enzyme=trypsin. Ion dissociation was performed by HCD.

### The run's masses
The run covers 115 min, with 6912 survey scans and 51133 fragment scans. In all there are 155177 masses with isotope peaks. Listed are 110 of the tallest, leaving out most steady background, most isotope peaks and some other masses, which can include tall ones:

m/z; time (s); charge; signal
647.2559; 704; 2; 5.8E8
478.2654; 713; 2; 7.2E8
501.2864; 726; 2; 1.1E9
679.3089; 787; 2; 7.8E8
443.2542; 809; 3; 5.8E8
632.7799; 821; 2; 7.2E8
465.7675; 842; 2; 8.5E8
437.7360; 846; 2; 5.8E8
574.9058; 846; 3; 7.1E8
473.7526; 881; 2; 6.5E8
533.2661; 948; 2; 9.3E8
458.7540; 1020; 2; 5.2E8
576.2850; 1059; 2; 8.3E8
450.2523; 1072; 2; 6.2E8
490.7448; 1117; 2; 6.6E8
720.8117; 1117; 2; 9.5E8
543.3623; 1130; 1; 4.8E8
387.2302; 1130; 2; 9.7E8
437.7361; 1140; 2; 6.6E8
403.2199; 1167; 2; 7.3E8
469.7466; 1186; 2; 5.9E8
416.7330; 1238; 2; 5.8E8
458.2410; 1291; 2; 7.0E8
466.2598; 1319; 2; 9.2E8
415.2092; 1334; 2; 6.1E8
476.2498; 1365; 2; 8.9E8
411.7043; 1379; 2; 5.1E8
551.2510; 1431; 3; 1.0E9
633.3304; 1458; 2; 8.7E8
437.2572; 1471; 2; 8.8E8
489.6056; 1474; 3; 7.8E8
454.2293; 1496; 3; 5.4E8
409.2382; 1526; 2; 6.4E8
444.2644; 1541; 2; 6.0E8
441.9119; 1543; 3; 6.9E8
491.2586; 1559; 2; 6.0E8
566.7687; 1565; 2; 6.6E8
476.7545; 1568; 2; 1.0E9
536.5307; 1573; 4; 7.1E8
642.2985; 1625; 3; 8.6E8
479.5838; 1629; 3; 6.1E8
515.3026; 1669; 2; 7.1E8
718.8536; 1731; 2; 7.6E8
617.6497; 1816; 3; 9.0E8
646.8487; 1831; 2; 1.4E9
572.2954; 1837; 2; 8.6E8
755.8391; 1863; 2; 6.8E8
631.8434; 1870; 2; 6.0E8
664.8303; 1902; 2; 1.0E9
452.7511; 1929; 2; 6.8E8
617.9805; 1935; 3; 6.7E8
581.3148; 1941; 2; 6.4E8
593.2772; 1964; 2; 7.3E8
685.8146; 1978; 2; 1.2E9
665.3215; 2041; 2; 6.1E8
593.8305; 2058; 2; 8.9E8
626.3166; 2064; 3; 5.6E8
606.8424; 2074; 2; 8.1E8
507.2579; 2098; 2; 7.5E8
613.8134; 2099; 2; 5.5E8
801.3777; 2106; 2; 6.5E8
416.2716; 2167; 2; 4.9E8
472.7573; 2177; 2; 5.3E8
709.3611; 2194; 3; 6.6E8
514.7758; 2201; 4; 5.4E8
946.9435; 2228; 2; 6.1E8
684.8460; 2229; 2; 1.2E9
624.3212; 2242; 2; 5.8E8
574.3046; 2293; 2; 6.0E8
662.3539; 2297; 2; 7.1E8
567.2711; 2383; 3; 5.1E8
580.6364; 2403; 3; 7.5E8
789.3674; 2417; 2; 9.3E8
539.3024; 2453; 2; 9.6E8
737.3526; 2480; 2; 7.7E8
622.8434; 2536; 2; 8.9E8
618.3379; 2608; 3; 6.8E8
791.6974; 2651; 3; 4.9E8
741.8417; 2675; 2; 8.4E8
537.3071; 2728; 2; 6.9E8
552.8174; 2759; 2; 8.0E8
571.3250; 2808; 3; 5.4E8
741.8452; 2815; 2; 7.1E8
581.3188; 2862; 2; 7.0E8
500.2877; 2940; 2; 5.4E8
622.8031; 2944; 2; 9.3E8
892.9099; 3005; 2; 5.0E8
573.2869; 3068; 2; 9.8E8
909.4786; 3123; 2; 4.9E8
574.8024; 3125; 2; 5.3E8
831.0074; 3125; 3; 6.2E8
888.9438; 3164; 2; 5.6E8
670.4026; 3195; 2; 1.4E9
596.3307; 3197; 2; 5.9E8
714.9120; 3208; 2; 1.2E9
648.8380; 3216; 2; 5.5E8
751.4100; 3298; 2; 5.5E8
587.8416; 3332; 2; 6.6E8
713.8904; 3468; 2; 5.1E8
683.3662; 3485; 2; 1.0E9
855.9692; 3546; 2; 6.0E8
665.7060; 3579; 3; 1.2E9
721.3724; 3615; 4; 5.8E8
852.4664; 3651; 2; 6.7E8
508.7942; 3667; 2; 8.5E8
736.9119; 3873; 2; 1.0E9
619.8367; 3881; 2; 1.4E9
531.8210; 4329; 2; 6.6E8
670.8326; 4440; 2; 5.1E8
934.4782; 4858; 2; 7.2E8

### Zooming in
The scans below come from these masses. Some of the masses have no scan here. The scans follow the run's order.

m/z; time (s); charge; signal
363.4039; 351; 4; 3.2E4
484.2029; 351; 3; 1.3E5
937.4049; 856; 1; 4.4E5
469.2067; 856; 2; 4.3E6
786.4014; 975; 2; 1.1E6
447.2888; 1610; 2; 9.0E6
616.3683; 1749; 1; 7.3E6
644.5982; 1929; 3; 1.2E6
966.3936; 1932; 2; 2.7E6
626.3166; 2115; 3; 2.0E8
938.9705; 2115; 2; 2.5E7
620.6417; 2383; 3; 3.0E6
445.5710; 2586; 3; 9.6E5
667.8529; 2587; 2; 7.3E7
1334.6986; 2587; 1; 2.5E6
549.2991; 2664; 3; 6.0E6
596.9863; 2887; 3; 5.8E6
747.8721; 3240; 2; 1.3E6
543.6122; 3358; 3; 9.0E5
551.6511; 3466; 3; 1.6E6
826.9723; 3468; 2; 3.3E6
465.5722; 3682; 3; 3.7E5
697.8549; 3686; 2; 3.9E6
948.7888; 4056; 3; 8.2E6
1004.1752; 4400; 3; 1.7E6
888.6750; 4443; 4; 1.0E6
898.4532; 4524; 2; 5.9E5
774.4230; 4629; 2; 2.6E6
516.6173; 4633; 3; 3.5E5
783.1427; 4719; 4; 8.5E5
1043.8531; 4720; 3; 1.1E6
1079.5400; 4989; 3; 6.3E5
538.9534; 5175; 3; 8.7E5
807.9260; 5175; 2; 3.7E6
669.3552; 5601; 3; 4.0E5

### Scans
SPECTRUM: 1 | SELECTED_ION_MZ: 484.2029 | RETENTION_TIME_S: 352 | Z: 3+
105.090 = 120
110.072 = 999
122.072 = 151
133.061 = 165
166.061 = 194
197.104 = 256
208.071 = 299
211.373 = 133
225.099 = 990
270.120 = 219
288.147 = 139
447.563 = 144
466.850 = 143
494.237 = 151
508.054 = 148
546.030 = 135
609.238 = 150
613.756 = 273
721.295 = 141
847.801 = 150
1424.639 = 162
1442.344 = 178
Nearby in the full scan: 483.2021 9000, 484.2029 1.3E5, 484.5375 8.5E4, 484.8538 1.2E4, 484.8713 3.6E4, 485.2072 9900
Peptide call: SHSSLQSDHSDHN
Certainty: fairly confident, 90%
Next best: none in contention
Assignments: imm(H) at 110.072, b2 at 225.099, y11 2+ at 613.756, a2 at 197.104, y2 at 270.120, y1 at 133.061, b5-H2O at 494.237, y5 at 609.238

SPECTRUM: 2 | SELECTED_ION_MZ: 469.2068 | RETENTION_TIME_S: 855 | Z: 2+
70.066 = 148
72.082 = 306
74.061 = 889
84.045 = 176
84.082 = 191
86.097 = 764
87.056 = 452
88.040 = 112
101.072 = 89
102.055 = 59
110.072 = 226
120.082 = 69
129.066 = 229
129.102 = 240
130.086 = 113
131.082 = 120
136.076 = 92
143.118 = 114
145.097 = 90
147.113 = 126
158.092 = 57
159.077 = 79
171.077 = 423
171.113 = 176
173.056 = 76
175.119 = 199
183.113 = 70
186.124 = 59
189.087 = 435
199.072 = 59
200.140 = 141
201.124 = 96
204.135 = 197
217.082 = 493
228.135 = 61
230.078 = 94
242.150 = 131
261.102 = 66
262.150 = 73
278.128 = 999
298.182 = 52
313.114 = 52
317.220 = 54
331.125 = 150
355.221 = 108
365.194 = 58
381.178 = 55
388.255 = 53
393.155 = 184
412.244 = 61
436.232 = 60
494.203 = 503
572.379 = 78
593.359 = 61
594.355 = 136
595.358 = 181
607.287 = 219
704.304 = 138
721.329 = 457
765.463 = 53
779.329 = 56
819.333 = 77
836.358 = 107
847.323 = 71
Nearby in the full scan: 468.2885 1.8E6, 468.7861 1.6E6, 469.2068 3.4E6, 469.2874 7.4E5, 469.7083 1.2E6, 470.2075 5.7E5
Peptide call: TDNLTDCR
Certainty: confident, 99%
Next best: none in contention
Assignments: y2 at 278.128, a1 at 74.061, imm(L/I) at 86.097, y4 at 494.203, b2 at 217.082, y6 at 721.329, imm(N) at 87.056, a2 at 189.087, y5 at 607.287, y1 at 175.119, y3 at 393.155, b3 at 331.125, internal NL-CO at 200.140, y6-NH3 at 704.304, imm(D) at 88.040, y7 at 836.358, internal DN at 230.078, y7-NH3 at 819.333, y2-NH3 at 261.102, internal NL at 228.135, b2-H2O at 199.072, y1-NH3 at 158.092, b3-H2O at 313.114

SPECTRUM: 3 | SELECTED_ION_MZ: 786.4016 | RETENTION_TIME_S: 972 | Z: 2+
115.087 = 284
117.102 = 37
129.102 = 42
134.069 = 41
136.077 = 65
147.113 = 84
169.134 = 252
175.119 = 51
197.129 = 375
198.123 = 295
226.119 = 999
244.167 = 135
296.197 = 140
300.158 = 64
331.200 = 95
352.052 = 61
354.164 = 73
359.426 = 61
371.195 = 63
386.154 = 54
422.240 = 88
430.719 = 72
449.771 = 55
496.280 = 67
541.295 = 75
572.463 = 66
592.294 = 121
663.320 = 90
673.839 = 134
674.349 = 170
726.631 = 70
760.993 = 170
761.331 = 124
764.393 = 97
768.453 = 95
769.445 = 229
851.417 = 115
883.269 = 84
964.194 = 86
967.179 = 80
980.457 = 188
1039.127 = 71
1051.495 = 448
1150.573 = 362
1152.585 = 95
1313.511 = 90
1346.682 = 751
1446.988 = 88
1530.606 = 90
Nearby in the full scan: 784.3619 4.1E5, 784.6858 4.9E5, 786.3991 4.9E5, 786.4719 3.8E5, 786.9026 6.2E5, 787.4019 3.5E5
Peptide call: PQPVVAESTASSSSPK
Certainty: confident, 99%
Next best: none in contention
Assignments: b2 at 226.119, y14 at 1346.682, y11 at 1051.495, internal PV at 197.129, y12 at 1150.573, a2 at 198.123, internal PV-CO at 169.134, y10 at 980.457, internal PVV at 296.197, y2 at 244.167, y14 2+ at 673.839, y6 at 592.294, y9 at 851.417, y8 at 764.393, y3 at 331.200, y7 at 663.320, b4 at 422.240, y1 at 147.113, internal PVVAE at 496.280, internal VAE at 300.158, y1-H2O at 129.102

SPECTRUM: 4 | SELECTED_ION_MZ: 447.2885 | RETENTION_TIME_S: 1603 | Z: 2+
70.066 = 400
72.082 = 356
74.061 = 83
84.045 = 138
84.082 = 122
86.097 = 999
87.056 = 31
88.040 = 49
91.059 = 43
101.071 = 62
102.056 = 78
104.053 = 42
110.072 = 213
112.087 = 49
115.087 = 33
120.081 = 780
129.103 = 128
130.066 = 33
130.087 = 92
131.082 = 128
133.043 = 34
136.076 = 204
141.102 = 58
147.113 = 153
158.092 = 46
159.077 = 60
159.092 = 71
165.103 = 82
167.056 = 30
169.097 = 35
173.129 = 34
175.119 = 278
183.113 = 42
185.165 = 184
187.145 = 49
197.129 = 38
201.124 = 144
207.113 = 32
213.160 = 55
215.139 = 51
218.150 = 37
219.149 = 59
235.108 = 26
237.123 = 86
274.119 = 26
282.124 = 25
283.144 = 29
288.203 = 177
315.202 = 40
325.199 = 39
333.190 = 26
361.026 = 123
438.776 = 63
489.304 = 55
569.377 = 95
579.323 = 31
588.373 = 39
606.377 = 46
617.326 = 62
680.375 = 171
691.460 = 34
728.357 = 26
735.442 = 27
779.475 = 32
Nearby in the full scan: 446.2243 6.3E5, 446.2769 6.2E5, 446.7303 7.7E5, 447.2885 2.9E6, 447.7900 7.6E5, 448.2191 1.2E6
Peptide call: no peptide assigned

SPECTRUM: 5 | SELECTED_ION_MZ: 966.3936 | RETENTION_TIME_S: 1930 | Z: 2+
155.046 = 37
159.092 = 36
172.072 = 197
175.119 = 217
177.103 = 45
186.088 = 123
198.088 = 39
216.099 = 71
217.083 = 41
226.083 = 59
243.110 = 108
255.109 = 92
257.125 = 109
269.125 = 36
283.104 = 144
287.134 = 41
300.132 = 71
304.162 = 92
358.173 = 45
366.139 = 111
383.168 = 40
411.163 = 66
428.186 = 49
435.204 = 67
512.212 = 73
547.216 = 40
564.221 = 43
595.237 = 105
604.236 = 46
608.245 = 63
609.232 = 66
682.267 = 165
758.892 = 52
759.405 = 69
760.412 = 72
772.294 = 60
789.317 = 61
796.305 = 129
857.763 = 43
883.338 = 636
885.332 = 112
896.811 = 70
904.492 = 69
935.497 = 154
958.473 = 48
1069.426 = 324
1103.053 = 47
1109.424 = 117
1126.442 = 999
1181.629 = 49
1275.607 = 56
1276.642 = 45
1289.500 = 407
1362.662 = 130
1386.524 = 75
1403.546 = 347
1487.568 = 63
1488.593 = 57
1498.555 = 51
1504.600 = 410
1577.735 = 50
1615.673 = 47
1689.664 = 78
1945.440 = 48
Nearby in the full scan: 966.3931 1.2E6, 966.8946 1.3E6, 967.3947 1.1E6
Peptide call: GNAGQTNYGWSNSC[Carbamidomethyl]MER
Certainty: confident, 99%
Next best: none in contention
Assignments: y9 at 1126.442, y7 at 883.338, y12 at 1504.600, y10 at 1289.500, y11 at 1403.546, y8 at 1069.426, y1 at 175.119, b2 at 172.072, y5 at 682.267, b4-NH3 at 283.104, y6 at 796.305, internal NA at 186.088, y9-NH3 at 1109.424, internal AGQ at 257.125, b3 at 243.110, y4 at 595.237, y2 at 304.162, y14 at 1689.664, y11-NH3 at 1386.524, b6-NH3 at 512.212, b4 at 300.132, internal TN at 216.099, y3 at 435.204, b5-NH3 at 411.163, y12-NH3 at 1487.568, b8-NH3 at 789.317, b3-NH3 at 226.083, b5 at 428.186, internal AGQT at 358.173, y2-NH3 at 287.134, internal TN-H2O at 198.088, b2-NH3 at 155.046, imm(W) at 159.092

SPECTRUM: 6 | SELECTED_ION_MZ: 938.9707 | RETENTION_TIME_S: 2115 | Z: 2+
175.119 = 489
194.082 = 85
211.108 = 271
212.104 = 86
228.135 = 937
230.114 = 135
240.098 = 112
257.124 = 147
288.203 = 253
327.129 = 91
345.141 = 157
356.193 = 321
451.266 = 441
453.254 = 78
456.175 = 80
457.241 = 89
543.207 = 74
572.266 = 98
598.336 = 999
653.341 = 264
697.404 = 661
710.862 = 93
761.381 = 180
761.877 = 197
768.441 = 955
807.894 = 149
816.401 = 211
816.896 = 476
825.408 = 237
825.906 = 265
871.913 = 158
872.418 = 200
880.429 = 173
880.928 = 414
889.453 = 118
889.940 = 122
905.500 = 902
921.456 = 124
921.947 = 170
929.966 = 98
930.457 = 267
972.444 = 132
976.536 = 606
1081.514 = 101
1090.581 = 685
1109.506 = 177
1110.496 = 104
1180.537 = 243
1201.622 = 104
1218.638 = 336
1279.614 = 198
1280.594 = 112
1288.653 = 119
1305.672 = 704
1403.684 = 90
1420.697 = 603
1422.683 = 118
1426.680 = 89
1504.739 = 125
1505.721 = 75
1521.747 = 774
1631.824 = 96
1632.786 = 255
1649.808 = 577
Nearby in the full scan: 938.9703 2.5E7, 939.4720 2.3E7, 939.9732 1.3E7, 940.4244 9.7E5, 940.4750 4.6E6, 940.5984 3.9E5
Peptide call: VQQTDSQNAHAVFYLR
Certainty: confident, 99%
Next best: none in contention
Assignments: y4 at 598.336, y6 at 768.441, b2 at 228.135, y7 at 905.500, y13 at 1521.747, y11 at 1305.672, y9 at 1090.581, y5 at 697.404, y8 at 976.536, y12 at 1420.697, y14 at 1649.808, y1 at 175.119, y14-NH3 2+ at 816.896, y3 at 451.266, y15-NH3 2+ at 880.928, y10 at 1218.638, b3 at 356.193, b2-NH3 at 211.108, parent-NH3 2+ at 930.457, y14 2+ isotope at 825.906, y11 2+ at 653.341, y14-NH3 at 1632.786, y2 at 288.203, b11 at 1180.537, y14 2+ at 825.408, y14-H2O 2+ at 816.401, b12 at 1279.614, y13 2+ isotope at 761.877, y13 2+ at 761.381, b10 at 1109.506, y15-H2O 2+ at 880.429, internal QTD at 345.141, internal QQ at 257.124, internal QT at 230.114, b9 at 972.444, y11-NH3 at 1288.653, y10-NH3 at 1201.622, parent-H2O 2+ at 929.966, b5 at 572.266, internal QTD-H2O at 327.129, y12-NH3 at 1403.684, b13 at 1426.680, b4 at 457.241, internal QT-H2O at 212.104

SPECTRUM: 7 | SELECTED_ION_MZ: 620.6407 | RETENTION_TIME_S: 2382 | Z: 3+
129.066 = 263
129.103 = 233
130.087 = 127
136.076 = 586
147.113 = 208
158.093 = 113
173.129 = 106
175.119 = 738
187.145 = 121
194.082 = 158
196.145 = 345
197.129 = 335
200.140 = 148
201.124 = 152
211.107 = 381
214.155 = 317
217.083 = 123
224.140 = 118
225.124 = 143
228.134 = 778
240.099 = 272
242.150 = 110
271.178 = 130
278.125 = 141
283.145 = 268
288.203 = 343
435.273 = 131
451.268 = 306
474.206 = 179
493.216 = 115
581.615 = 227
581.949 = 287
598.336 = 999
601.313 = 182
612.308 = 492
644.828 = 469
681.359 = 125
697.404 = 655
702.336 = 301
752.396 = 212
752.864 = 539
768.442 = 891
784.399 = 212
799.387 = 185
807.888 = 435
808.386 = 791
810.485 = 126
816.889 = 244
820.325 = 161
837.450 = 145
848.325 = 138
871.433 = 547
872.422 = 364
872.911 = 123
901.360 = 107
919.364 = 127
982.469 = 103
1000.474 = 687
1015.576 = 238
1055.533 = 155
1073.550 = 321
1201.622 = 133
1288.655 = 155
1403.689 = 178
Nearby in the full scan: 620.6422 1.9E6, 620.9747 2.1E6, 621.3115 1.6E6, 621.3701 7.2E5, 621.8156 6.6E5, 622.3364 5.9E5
Against scan 6, the neutral mass is about 17.03 Da lighter. Shared peaks include that scan's b2, y1, y2, y3, y4, y5 and y6. Shifted by that mass, divided by the ion's charge: that scan's y9 to 1073.550, y10 to 1201.622, y11 to 1288.655, y11 2+ to 644.828, y12 to 1403.689.
Peptide call: VQQTDSQN[Ammonia-loss]AHAVFYLR
Certainty: leaning, 65%
Next best: VQQTDSQ[Ammonia-loss]NAHAVFYLR, doubtful, 5%; something unlisted, doubtful, 30%
Assignments under the best match: y4 at 598.336, y6 at 768.442, y14-NH3 2+ at 808.386, b2 at 228.134, y1 at 175.119, y5 at 697.404, imm(Y) at 136.076, y13 2+ at 752.864, y11 2+ at 644.828, y14-H2O 2+ at 807.888, b2-NH3 at 211.107, y15-NH3 2+ at 872.422, y2 at 288.203, y9 at 1073.550, y3 at 451.268, y12 2+ at 702.336, y14 2+ at 816.889, y10 2+ at 601.313, y12 at 1403.689, y11 at 1288.655, a2 at 200.140, y10 at 1201.622, y2-NH3 at 271.178, internal TD at 217.083, y1-NH3 at 158.093

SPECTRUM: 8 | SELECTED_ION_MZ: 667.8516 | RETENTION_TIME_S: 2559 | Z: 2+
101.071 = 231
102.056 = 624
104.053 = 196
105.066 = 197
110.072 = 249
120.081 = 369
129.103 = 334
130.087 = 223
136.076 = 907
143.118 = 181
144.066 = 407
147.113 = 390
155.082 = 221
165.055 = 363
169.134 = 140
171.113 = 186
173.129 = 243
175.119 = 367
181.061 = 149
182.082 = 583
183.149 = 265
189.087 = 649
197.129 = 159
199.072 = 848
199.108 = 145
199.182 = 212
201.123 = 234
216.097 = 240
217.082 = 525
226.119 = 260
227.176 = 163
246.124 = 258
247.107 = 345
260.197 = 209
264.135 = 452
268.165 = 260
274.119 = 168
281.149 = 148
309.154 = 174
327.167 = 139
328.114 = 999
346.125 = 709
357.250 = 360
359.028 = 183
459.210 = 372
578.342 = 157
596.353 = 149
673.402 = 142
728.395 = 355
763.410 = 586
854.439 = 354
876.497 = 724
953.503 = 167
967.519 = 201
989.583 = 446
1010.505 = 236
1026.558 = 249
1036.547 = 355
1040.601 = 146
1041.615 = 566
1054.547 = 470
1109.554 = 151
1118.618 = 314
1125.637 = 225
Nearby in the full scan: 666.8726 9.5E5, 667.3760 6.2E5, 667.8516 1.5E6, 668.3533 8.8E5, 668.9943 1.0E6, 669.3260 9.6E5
Peptide call: DTELIRPQTVY
Certainty: confident, 99%
Next best: none in contention
Assignments: b3-H2O at 328.114, imm(Y) at 136.076, b2-H2O at 199.072, y7 at 876.497, b3 at 346.125, a2 at 189.087, imm(E) at 102.056, y6 at 763.410, y1 at 182.082, b2 at 217.082, b9 at 1054.547, y8 at 989.583, b4 at 459.210, b9-H2O at 1036.547, b6 at 728.395, y9 at 1118.618, internal PQ at 226.119, a9 at 1026.558, internal TV-CO at 173.129, internal TV at 201.123, imm(Q) at 101.071, internal LI-CO at 199.182, internal PQT-H2O at 309.154, b8 at 953.503, internal LI at 227.176, y2 at 281.149, internal PQT at 327.167

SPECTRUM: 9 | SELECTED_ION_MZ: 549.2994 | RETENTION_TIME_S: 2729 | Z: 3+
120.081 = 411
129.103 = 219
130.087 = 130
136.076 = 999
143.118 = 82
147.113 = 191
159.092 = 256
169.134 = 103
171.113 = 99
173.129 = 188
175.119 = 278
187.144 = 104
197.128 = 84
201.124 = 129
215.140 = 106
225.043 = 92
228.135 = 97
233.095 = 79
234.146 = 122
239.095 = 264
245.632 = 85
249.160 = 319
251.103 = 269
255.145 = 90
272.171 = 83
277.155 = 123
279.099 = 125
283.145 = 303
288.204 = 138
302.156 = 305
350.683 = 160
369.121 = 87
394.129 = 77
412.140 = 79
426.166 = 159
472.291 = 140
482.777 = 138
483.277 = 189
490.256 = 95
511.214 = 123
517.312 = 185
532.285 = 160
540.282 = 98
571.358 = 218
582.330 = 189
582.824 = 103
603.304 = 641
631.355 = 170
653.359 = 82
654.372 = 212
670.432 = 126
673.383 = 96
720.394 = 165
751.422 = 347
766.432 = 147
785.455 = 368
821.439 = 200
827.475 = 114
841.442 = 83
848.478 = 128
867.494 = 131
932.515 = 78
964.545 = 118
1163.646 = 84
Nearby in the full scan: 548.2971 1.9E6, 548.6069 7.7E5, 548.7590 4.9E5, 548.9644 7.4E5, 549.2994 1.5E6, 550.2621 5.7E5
Peptide call: TMINLNEPVVNSGVR selected as M+3
Certainty: leaning, 70%
Next best: something unlisted, doubtful, 30%
Assignments: y1 at 175.119, y6 at 631.355, y5 at 532.285, y8 at 827.475, b2 at 233.095

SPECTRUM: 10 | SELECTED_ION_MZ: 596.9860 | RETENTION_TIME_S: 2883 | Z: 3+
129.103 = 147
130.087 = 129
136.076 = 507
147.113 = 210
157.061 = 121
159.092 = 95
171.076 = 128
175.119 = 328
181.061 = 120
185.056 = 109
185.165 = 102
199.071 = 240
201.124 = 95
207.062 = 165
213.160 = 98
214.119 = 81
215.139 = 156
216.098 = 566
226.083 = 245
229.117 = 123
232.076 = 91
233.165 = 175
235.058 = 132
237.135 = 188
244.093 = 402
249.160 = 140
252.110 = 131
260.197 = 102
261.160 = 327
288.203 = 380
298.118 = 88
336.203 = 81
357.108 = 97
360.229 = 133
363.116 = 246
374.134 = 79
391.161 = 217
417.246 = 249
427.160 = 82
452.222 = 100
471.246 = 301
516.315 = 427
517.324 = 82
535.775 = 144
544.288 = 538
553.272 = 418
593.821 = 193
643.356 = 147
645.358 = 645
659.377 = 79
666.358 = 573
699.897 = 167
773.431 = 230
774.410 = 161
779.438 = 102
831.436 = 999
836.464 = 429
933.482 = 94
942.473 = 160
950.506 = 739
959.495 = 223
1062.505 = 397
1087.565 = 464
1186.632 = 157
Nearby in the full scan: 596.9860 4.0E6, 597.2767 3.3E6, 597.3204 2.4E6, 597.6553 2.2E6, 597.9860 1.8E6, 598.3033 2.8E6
Peptide call: NEFLVVHNGIITNYR
Certainty: confident, 99%
Next best: none in contention
Assignments: y8 at 950.506, y5 at 666.358, a2 at 216.098, y9 2+ at 544.288, imm(Y) at 136.076, y9 at 1087.565, y7 at 836.464, y4 at 553.272, b2 at 244.093, y1 at 175.119, internal FL at 261.160, b2-H2O at 226.083, y13 2+ at 773.431, b3 at 391.161, y10 2+ at 593.821, internal VH at 237.135, internal FL-CO at 233.165, y12 2+ at 699.897, y10 at 1186.632, internal IT at 215.139, y11 2+ at 643.356, y9-NH3 2+ at 535.775, internal FLV at 360.229, internal HN at 252.110, y6 at 779.438, internal LV-CO at 185.165, y3 at 452.222, internal LV at 213.160, y8-NH3 at 933.482, internal VVH at 336.203, b3-NH3 at 374.134

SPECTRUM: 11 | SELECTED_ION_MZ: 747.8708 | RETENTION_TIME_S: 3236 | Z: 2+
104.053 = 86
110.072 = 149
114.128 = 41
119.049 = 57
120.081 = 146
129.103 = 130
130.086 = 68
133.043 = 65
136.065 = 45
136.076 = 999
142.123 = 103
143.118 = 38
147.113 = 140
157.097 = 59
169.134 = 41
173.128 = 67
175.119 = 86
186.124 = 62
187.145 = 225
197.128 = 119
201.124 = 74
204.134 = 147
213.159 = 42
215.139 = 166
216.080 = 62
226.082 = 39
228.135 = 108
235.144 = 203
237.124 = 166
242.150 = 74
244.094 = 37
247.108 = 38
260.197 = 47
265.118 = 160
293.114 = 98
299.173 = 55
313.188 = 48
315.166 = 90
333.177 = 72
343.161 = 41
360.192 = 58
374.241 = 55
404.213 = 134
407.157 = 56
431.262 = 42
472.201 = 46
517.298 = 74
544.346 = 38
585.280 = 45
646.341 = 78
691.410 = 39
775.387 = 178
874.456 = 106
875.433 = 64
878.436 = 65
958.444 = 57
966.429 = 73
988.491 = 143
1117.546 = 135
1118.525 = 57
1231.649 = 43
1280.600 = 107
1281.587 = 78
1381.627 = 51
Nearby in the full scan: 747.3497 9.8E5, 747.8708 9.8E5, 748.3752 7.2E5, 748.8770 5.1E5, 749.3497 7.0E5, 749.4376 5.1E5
Peptide call: ITYENVEELAEGK
Certainty: confident, 99%
Next best: none in contention
Assignments: imm(Y) at 136.076, a2 at 187.145, y7 at 775.387, internal TY-CO at 237.124, b2 at 215.139, internal TY at 265.118, y2 at 204.134, y9 at 988.491, y1 at 147.113, y10 at 1117.546, y4 at 404.213, y1-H2O at 129.103, b2-H2O at 197.128, y11 at 1280.600, y8 at 874.456, internal YE at 293.114, y3-H2O at 315.166, y6 at 646.341, y5 at 517.298, y3 at 333.177, y1-NH3 at 130.086, y2-H2O at 186.124, b3-H2O at 360.192, internal YEN at 407.157, internal ENVE at 472.201, internal ENV at 343.161, internal EN-H2O at 226.082, internal TY-H2O at 247.108, internal EN at 244.094

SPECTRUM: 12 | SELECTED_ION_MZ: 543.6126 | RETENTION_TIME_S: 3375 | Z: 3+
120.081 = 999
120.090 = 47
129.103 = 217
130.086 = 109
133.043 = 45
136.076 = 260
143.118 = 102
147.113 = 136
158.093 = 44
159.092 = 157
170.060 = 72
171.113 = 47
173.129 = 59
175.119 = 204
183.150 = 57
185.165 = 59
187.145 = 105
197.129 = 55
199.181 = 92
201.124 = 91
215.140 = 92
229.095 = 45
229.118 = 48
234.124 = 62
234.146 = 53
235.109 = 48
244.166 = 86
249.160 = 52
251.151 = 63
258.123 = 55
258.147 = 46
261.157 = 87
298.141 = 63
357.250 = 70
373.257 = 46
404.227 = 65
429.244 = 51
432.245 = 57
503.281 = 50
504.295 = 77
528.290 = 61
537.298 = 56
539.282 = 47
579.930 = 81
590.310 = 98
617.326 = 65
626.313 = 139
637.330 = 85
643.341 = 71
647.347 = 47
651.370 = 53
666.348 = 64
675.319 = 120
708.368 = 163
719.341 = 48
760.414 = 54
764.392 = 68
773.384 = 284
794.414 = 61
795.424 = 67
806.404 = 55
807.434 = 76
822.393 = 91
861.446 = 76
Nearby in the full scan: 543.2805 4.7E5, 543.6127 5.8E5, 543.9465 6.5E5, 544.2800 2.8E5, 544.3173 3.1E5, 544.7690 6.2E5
Peptide call: LHASLDAVFGGNWNK
Certainty: confident, 99%
Next best: none in contention
Assignments: imm(F) at 120.081, y1-H2O at 129.103, b7 at 708.368, imm(W) at 159.092, y1 at 147.113, y6 at 675.319, y1-NH3 at 130.086, y7 at 822.393, y2 at 261.157, b6 at 637.330, b5-H2O at 504.295, b8 at 807.434, b8 2+ at 404.227, b2 at 251.151, internal GGN at 229.095

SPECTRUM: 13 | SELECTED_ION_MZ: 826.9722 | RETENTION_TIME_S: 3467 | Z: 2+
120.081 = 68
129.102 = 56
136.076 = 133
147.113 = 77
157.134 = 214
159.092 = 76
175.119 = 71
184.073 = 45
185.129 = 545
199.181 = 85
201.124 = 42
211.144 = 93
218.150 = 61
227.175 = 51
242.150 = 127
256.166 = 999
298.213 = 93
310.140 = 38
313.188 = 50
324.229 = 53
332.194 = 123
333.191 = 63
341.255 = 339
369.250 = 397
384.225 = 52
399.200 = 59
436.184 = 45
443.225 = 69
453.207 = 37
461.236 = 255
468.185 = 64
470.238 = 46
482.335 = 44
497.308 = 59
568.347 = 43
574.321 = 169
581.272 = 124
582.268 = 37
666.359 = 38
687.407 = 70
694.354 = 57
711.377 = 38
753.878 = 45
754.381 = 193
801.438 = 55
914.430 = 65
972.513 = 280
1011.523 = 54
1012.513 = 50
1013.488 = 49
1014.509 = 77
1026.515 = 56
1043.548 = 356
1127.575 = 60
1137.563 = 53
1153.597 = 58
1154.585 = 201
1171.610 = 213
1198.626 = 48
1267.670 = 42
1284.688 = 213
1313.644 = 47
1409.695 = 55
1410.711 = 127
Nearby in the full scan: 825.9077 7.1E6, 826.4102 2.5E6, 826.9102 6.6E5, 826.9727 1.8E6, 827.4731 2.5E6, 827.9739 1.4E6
Peptide call: IAAIIQAGNNLIENAK
Certainty: confident, 99%
Next best: none in contention
Assignments: b3 at 256.166, b2 at 185.129, b4 at 369.250, y10 at 1043.548, a4 at 341.255, y9 at 972.513, y4 at 461.236, a2 at 157.134, y11 at 1171.610, y12 at 1284.688, y11-NH3 at 1154.585, y5 at 574.321, internal IQ at 242.150, y3 at 332.194, internal AII at 298.213, internal II-CO at 199.181, y1 at 147.113, y6 at 687.407, y4-H2O at 443.225, y2 at 218.150, internal GNNL at 399.200, y11-H2O at 1153.597, y10-NH3 at 1026.515, y1-H2O at 129.102, internal II at 227.175, internal IQA at 313.188, b5 at 482.335, y12-NH3 at 1267.670, y2-NH3 at 201.124

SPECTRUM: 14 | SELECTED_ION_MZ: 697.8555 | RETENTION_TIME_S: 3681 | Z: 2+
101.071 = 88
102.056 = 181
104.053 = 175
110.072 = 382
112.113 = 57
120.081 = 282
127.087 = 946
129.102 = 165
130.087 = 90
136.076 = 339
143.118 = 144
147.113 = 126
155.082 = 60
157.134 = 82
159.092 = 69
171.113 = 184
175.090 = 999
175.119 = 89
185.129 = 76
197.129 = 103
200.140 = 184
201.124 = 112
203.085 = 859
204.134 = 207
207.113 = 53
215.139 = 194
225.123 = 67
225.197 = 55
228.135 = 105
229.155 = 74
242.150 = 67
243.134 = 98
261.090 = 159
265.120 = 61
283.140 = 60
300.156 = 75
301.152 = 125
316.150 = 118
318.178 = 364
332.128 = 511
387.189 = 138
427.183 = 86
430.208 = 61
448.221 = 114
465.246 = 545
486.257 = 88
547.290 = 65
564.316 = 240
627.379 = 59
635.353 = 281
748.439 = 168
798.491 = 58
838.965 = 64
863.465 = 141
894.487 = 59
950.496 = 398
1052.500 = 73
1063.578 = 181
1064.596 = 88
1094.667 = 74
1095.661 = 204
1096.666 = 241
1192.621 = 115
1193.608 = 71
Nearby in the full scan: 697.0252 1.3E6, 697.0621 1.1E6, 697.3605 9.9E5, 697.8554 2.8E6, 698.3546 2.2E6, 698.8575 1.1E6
Peptide call: AMELSDLAVFNGK
Certainty: confident, 99%
Next best: none in contention
Assignments: a2 at 175.090, b2 at 203.085, y4 at 465.246, b3 at 332.128, y9 at 950.496, y3 at 318.178, imm(F) at 120.081, y6 at 635.353, y5 at 564.316, y2 at 204.134, internal EL-CO at 215.139, internal AV at 171.113, y10 at 1063.578, imm(E) at 102.056, imm(M) at 104.053, y7 at 748.439, y1-H2O at 129.102, internal ME at 261.090, internal AV-CO at 143.118, y8 at 863.465, internal SDLA at 387.189, y1 at 147.113, y3-NH3 at 301.152, internal LSD at 316.150, y11 at 1192.621, y4-NH3 at 448.221, internal LS at 201.124, internal EL at 243.134, y1-NH3 at 130.087, internal LA-CO at 157.134, internal LA at 185.129, internal DLA at 300.156, internal EL-H2O at 225.123, y5-NH3 at 547.290

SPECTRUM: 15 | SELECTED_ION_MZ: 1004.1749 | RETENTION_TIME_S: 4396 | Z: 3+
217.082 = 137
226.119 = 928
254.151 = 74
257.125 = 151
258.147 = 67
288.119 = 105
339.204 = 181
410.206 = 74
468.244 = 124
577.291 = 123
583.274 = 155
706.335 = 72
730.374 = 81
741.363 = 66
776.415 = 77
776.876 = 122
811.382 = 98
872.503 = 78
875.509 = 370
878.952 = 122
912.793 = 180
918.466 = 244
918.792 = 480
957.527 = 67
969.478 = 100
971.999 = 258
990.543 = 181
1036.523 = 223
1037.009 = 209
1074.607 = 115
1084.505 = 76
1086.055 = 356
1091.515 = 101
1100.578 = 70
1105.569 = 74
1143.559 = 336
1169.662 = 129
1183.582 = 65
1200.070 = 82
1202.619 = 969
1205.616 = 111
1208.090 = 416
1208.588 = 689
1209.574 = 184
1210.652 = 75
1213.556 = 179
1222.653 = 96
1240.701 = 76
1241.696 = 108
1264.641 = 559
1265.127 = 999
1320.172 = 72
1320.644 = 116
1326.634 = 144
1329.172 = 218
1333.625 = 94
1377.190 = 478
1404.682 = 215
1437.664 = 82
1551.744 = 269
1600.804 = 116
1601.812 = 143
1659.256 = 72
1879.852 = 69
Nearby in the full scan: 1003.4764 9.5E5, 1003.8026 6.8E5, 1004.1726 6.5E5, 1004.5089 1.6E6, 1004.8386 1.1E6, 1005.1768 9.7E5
Peptide call: TGVPQIEDVEWRPVSDPDDVNFLNIR
Certainty: confident, 99%
Next best: none in contention
Assignments: y10 at 1202.619, y20 2+ isotope at 1208.588, y21 2+ at 1264.641, y23 3+ isotope at 918.792, y23 2+ at 1377.190, y20 2+ at 1208.090, y7 at 875.509, y18 2+ at 1086.055, y19 2+ at 1143.559, y16 2+ at 971.999, y23 3+ at 918.466, y17 2+ at 1036.523, y12 at 1404.682, internal PQI at 339.204, y8 at 990.543, internal PQIED at 583.274, y14 isotope at 1601.812, y15 2+ at 878.952, y14 at 1600.804, y9 at 1105.569, internal GVP at 254.151, b3 at 258.147

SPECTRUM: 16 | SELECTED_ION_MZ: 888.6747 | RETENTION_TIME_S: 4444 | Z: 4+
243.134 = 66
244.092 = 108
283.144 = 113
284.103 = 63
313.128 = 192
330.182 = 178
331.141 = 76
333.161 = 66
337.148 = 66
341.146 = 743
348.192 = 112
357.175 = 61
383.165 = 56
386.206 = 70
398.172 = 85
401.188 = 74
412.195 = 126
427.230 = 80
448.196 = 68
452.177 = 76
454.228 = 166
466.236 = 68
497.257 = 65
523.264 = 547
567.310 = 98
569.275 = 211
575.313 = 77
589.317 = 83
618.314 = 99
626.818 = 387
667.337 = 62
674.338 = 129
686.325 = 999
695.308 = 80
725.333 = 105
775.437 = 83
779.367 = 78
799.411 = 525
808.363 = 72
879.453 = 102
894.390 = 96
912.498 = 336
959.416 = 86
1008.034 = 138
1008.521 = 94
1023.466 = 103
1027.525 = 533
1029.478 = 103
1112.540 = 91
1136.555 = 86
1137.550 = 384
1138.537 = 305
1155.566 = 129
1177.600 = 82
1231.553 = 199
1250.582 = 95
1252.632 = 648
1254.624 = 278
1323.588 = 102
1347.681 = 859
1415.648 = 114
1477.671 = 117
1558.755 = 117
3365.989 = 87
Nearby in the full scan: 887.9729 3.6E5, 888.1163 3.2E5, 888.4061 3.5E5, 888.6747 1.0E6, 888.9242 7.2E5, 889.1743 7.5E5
Peptide call: ISFYMTSFGEEGNHVGSAAALEPQDLIYGQYR selected as M+1
Certainty: fairly confident, 85%
Next best: something unlisted, doubtful, 15%
Assignments: y5 at 686.325, internal PQD at 341.146, y10 at 1252.632, y4 at 523.264, y8 at 1027.525, y6 at 799.411, y10 2+ at 626.818, y9-H2O at 1137.550, y7 at 912.498, y9-NH3 at 1138.537, b3-H2O at 330.182, internal PQDL at 454.228, y9 at 1155.566, b3 at 348.192, internal QD at 244.092, b6-H2O at 725.333, y10-NH3 2+ at 618.314, internal PQDLI at 567.310, y23-NH3 2+ at 1250.582, b8-H2O at 959.416, internal SFY at 398.172, y3 at 466.236, internal LE at 243.134, internal QDL at 357.175

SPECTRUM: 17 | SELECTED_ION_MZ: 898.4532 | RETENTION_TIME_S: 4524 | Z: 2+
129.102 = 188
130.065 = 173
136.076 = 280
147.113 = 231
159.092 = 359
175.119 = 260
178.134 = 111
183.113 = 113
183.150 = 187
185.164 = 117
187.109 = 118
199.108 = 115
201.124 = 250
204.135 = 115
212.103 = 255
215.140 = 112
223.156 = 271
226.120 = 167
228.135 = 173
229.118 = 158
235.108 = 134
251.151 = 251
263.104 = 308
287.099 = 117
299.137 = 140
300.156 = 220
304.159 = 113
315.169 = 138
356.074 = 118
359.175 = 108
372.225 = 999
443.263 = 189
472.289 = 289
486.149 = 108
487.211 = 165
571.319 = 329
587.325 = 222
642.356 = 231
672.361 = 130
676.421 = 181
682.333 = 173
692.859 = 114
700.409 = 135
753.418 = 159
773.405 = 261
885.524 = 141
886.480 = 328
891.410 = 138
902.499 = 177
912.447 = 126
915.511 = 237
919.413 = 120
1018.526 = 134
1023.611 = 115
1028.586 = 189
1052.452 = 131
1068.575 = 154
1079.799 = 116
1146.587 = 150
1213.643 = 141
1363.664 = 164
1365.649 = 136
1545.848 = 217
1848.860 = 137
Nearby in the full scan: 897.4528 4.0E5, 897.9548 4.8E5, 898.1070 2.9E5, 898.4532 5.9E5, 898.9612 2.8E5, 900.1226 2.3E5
Peptide call: FDLSSVQMIMAGAAPAGK selected as M+2
Certainty: fairly confident, 90%
Next best: FDLSSVQ[Deamidated]MIMAGAAPAGK selected as M+1, doubtful, 5%
Assignments under the best match: y4 at 372.225, y7 at 571.319, y10 at 886.480, b2 at 263.104, y9 at 773.405, y1 at 147.113, y8 at 642.356, y5 at 443.263, y1-H2O at 129.102, internal PAG at 226.120, internal SVQ at 315.169, a2 at 235.108, y2-NH3 at 187.109, y2 at 204.135, internal VQM at 359.175

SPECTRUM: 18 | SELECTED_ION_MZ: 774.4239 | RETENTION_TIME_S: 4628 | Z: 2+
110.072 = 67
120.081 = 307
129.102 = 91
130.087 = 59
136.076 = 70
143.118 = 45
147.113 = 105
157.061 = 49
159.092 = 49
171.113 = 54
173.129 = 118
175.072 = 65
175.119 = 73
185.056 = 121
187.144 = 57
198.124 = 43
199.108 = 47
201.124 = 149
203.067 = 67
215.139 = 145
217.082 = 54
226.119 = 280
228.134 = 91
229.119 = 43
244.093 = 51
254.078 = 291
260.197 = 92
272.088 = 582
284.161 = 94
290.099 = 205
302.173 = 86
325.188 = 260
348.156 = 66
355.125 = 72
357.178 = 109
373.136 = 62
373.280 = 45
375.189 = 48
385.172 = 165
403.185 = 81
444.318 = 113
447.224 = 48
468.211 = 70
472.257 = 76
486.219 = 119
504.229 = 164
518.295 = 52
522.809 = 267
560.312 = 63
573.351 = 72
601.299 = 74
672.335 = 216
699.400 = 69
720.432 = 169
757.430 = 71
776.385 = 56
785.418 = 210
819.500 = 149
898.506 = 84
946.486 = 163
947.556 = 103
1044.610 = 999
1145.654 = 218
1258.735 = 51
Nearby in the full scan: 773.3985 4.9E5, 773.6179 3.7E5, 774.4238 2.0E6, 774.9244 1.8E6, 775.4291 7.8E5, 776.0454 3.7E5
Peptide call: DSSLTPQVFEALLK
Certainty: confident, 99%
Next best: none in contention
Assignments: y9 at 1044.610, b3-H2O at 272.088, imm(F) at 120.081, internal PQ at 226.119, y9 2+ at 522.809, internal PQV at 325.188, y10 at 1145.654, internal PQVFEA at 672.335, b3 at 290.099, y6 at 720.432, b4-H2O at 385.172, b5 at 504.229, internal SL at 201.124, y7 at 819.500, internal LT at 215.139, b2-H2O at 185.056, b5-H2O at 486.219, internal SL-CO at 173.129, y4 at 444.318, y1 at 147.113, y8 at 947.556, internal SLT-H2O at 284.161, y2 at 260.197, y1-H2O at 129.102, internal QV at 228.134, internal SLT at 302.173, b4 at 403.185, internal PQVF at 472.257, internal PQVFE at 601.299, b2 at 203.067, internal FEA at 348.156, a2 at 175.072, y1-NH3 at 130.087, internal LT-CO at 187.144, internal TP-CO at 171.113, y11 at 1258.735, a4 at 375.189, internal VFEA at 447.224, internal TP at 199.108, y3 at 373.280, internal PQ-CO at 198.124

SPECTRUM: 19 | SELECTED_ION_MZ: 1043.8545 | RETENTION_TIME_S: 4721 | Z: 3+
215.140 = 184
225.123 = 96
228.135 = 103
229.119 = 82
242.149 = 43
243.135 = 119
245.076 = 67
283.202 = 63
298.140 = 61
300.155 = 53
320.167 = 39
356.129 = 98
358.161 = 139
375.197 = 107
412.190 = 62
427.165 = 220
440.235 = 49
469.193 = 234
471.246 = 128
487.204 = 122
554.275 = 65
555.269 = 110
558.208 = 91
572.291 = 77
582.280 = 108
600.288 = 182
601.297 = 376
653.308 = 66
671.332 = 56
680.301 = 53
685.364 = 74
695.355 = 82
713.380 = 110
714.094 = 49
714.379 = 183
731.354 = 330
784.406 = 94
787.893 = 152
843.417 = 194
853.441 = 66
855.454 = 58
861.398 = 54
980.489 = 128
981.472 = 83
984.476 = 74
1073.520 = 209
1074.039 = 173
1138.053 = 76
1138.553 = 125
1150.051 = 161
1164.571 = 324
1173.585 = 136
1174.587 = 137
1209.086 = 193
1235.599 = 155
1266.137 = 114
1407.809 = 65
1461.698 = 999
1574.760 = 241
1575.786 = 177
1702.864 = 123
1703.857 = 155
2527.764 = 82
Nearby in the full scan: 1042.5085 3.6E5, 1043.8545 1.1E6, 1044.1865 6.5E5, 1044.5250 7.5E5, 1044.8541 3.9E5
Peptide call: ELEDLLAAEWGTVQLPEAPSHELPEAER
Certainty: confident, 99%
Next best: none in contention
Assignments: y13 at 1461.698, y5 at 601.297, y13 2+ at 731.354, y10 at 1164.571, y14 at 1574.760, b4-H2O at 469.193, y19 2+ at 1073.520, y7 at 843.417, y22 2+ at 1209.086, a2 at 215.140, y6 at 714.379, b5 at 600.288, y11 at 1235.599, y15 isotope at 1703.857, y14 2+ at 787.893, internal LED at 358.161, y21 2+ at 1173.585, internal LEDL at 471.246, y8 at 980.489, y20 2+ isotope at 1138.553, y15 at 1702.864, b4 at 487.204, b2 at 243.135, b6 at 713.380, b5-H2O at 582.280, y3 at 375.197, internal VQ at 228.135, b2-H2O at 225.123, b7 at 784.406, b6-H2O at 695.355, internal DL at 229.119, a5 at 572.291, y20 2+ at 1138.053, b9 at 984.476, internal ED at 245.076, internal PEA at 298.140, b8 at 855.454, internal QL at 242.149

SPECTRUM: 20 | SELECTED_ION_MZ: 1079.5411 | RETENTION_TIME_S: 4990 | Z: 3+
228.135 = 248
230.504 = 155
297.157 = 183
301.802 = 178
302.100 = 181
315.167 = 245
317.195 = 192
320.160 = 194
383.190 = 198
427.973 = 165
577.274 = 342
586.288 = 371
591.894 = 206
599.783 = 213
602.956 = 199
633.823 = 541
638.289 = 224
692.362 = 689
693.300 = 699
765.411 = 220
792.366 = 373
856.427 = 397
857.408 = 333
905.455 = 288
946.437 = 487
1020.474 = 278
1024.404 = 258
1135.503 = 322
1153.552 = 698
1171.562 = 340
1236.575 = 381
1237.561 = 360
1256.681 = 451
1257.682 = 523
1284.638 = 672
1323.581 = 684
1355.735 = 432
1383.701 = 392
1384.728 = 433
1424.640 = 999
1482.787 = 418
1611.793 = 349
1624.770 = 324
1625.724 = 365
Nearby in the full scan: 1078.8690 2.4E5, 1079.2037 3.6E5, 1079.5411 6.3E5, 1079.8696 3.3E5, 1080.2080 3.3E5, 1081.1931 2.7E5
Peptide call: RPLEASSDVESIVVQSLTSTDDLVC[Carbamidomethyl]SEAAR selected as M+2
Certainty: confident, 98%
Next best: none in contention
Assignments: y13 at 1424.640, y6 at 693.300, b11-H2O at 1153.552, b13 2+ at 692.362, y12 at 1323.581, b12 at 1284.638, b12-H2O 2+ at 633.823, b14 at 1482.787, b8 at 856.427, b13 at 1383.701, y11 at 1236.575, y7 at 792.366, b11 2+ at 586.288, b11-H2O 2+ at 577.274, b11 at 1171.562, y15 at 1624.770, y10 at 1135.503, y8 at 905.455, y9 at 1020.474, internal VQ at 228.135, internal VQS at 315.167, y3 at 317.195, internal VQS-H2O at 297.157

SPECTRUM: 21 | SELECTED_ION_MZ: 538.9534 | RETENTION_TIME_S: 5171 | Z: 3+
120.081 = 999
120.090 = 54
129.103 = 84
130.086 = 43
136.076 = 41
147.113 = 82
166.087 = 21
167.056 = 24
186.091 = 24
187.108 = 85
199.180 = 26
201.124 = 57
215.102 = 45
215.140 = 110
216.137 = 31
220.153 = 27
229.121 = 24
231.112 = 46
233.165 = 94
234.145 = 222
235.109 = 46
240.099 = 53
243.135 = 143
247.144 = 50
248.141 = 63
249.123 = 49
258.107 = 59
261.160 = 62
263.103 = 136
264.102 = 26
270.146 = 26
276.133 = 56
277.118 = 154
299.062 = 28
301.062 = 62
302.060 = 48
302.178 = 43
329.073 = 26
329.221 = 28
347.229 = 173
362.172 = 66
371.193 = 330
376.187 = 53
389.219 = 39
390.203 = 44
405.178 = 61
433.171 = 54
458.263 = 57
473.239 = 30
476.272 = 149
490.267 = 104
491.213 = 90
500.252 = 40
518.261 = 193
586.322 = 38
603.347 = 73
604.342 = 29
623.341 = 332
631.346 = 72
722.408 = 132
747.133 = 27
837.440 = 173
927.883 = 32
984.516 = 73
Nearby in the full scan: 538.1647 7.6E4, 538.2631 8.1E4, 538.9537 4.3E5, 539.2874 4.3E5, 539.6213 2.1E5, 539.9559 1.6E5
Peptide call: LEQFIFDVFELSK
Certainty: confident, 99%
Next best: none in contention
Assignments: imm(F) at 120.081, y5 at 623.341, b3 at 371.193, y2 at 234.145, b4 at 518.261, y3 at 347.229, y7 at 837.440, internal FE at 277.118, y4 at 476.272, b2 at 243.135, internal FD at 263.103, y6 at 722.408, a2 at 215.140, a4 at 490.267, internal FI-CO at 233.165, internal DVFE at 491.213, internal DV-CO at 187.108, y1-H2O at 129.103, y1 at 147.113, a5 at 603.347, b5 at 631.346, internal FDV at 362.172, internal QF-CO at 248.141, internal FI at 261.160, internal EQF at 405.178, internal EQ at 258.107, y4-H2O at 458.263, internal LS at 201.124, internal QF at 276.133, internal EQ-H2O at 240.099, internal IFD at 376.187, internal VF at 247.144, internal FE-CO at 249.123, internal FD-CO at 235.109, internal DV at 215.102, internal FEL at 390.203, y1-NH3 at 130.086, b4-H2O at 500.252, internal QFI at 389.219, y2-H2O at 216.137, y3-H2O at 329.221

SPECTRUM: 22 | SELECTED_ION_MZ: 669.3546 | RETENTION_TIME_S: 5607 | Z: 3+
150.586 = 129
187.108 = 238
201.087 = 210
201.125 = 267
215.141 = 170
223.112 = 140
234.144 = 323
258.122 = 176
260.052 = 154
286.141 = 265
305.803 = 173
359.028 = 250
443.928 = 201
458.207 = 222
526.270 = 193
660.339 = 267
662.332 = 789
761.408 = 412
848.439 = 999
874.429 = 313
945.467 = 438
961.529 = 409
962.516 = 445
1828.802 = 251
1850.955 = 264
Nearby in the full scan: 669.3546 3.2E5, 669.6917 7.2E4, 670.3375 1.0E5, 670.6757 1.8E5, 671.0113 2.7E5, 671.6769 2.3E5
Peptide call: no confident match
Part of the spectrum fits: QFAEIAVDAVLSVADIESK/3 at m/z 669.02, with y2 at 234.144, b6 at 660.339, y6 at 662.332, y7 at 761.408, y8 at 848.439, b8 at 874.429, b9 at 945.467

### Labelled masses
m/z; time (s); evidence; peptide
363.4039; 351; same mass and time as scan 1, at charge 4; SHSSLQSDHSDHN
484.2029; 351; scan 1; SHSSLQSDHSDHN
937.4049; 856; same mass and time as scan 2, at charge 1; TDNLTDCR
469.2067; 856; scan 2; TDNLTDCR
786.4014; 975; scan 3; PQPVVAESTASSSSPK
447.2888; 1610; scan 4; no label
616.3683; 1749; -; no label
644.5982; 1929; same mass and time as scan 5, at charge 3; GNAGQTNYGWSNSC[Carbamidomethyl]MER
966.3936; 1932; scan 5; GNAGQTNYGWSNSC[Carbamidomethyl]MER
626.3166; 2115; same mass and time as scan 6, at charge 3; VQQTDSQNAHAVFYLR
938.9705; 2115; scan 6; VQQTDSQNAHAVFYLR
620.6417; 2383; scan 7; VQQTDSQN[Ammonia-loss]AHAVFYLR (uncertain)
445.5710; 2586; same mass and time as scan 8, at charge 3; DTELIRPQTVY
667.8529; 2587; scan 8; DTELIRPQTVY
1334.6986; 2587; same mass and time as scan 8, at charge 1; DTELIRPQTVY
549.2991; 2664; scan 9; TMINLNEPVVNSGVR selected as M+3 (uncertain)
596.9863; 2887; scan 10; NEFLVVHNGIITNYR
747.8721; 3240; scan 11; ITYENVEELAEGK
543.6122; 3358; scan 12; LHASLDAVFGGNWNK
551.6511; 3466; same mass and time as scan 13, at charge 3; IAAIIQAGNNLIENAK
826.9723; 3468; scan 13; IAAIIQAGNNLIENAK
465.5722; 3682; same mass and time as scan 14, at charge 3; AMELSDLAVFNGK
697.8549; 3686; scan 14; AMELSDLAVFNGK
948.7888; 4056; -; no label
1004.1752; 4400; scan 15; TGVPQIEDVEWRPVSDPDDVNFLNIR
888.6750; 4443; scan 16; ISFYMTSFGEEGNHVGSAAALEPQDLIYGQYR selected as M+1
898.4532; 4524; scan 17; FDLSSVQMIMAGAAPAGK selected as M+2
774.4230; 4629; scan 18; DSSLTPQVFEALLK
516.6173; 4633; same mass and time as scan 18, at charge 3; DSSLTPQVFEALLK
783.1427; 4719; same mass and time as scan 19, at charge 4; ELEDLLAAEWGTVQLPEAPSHELPEAER
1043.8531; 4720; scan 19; ELEDLLAAEWGTVQLPEAPSHELPEAER
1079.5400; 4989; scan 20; RPLEASSDVESIVVQSLTSTDDLVC[Carbamidomethyl]SEAAR selected as M+2
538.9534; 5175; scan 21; LEQFIFDVFELSK
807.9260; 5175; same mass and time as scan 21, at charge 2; LEQFIFDVFELSK
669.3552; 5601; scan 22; no label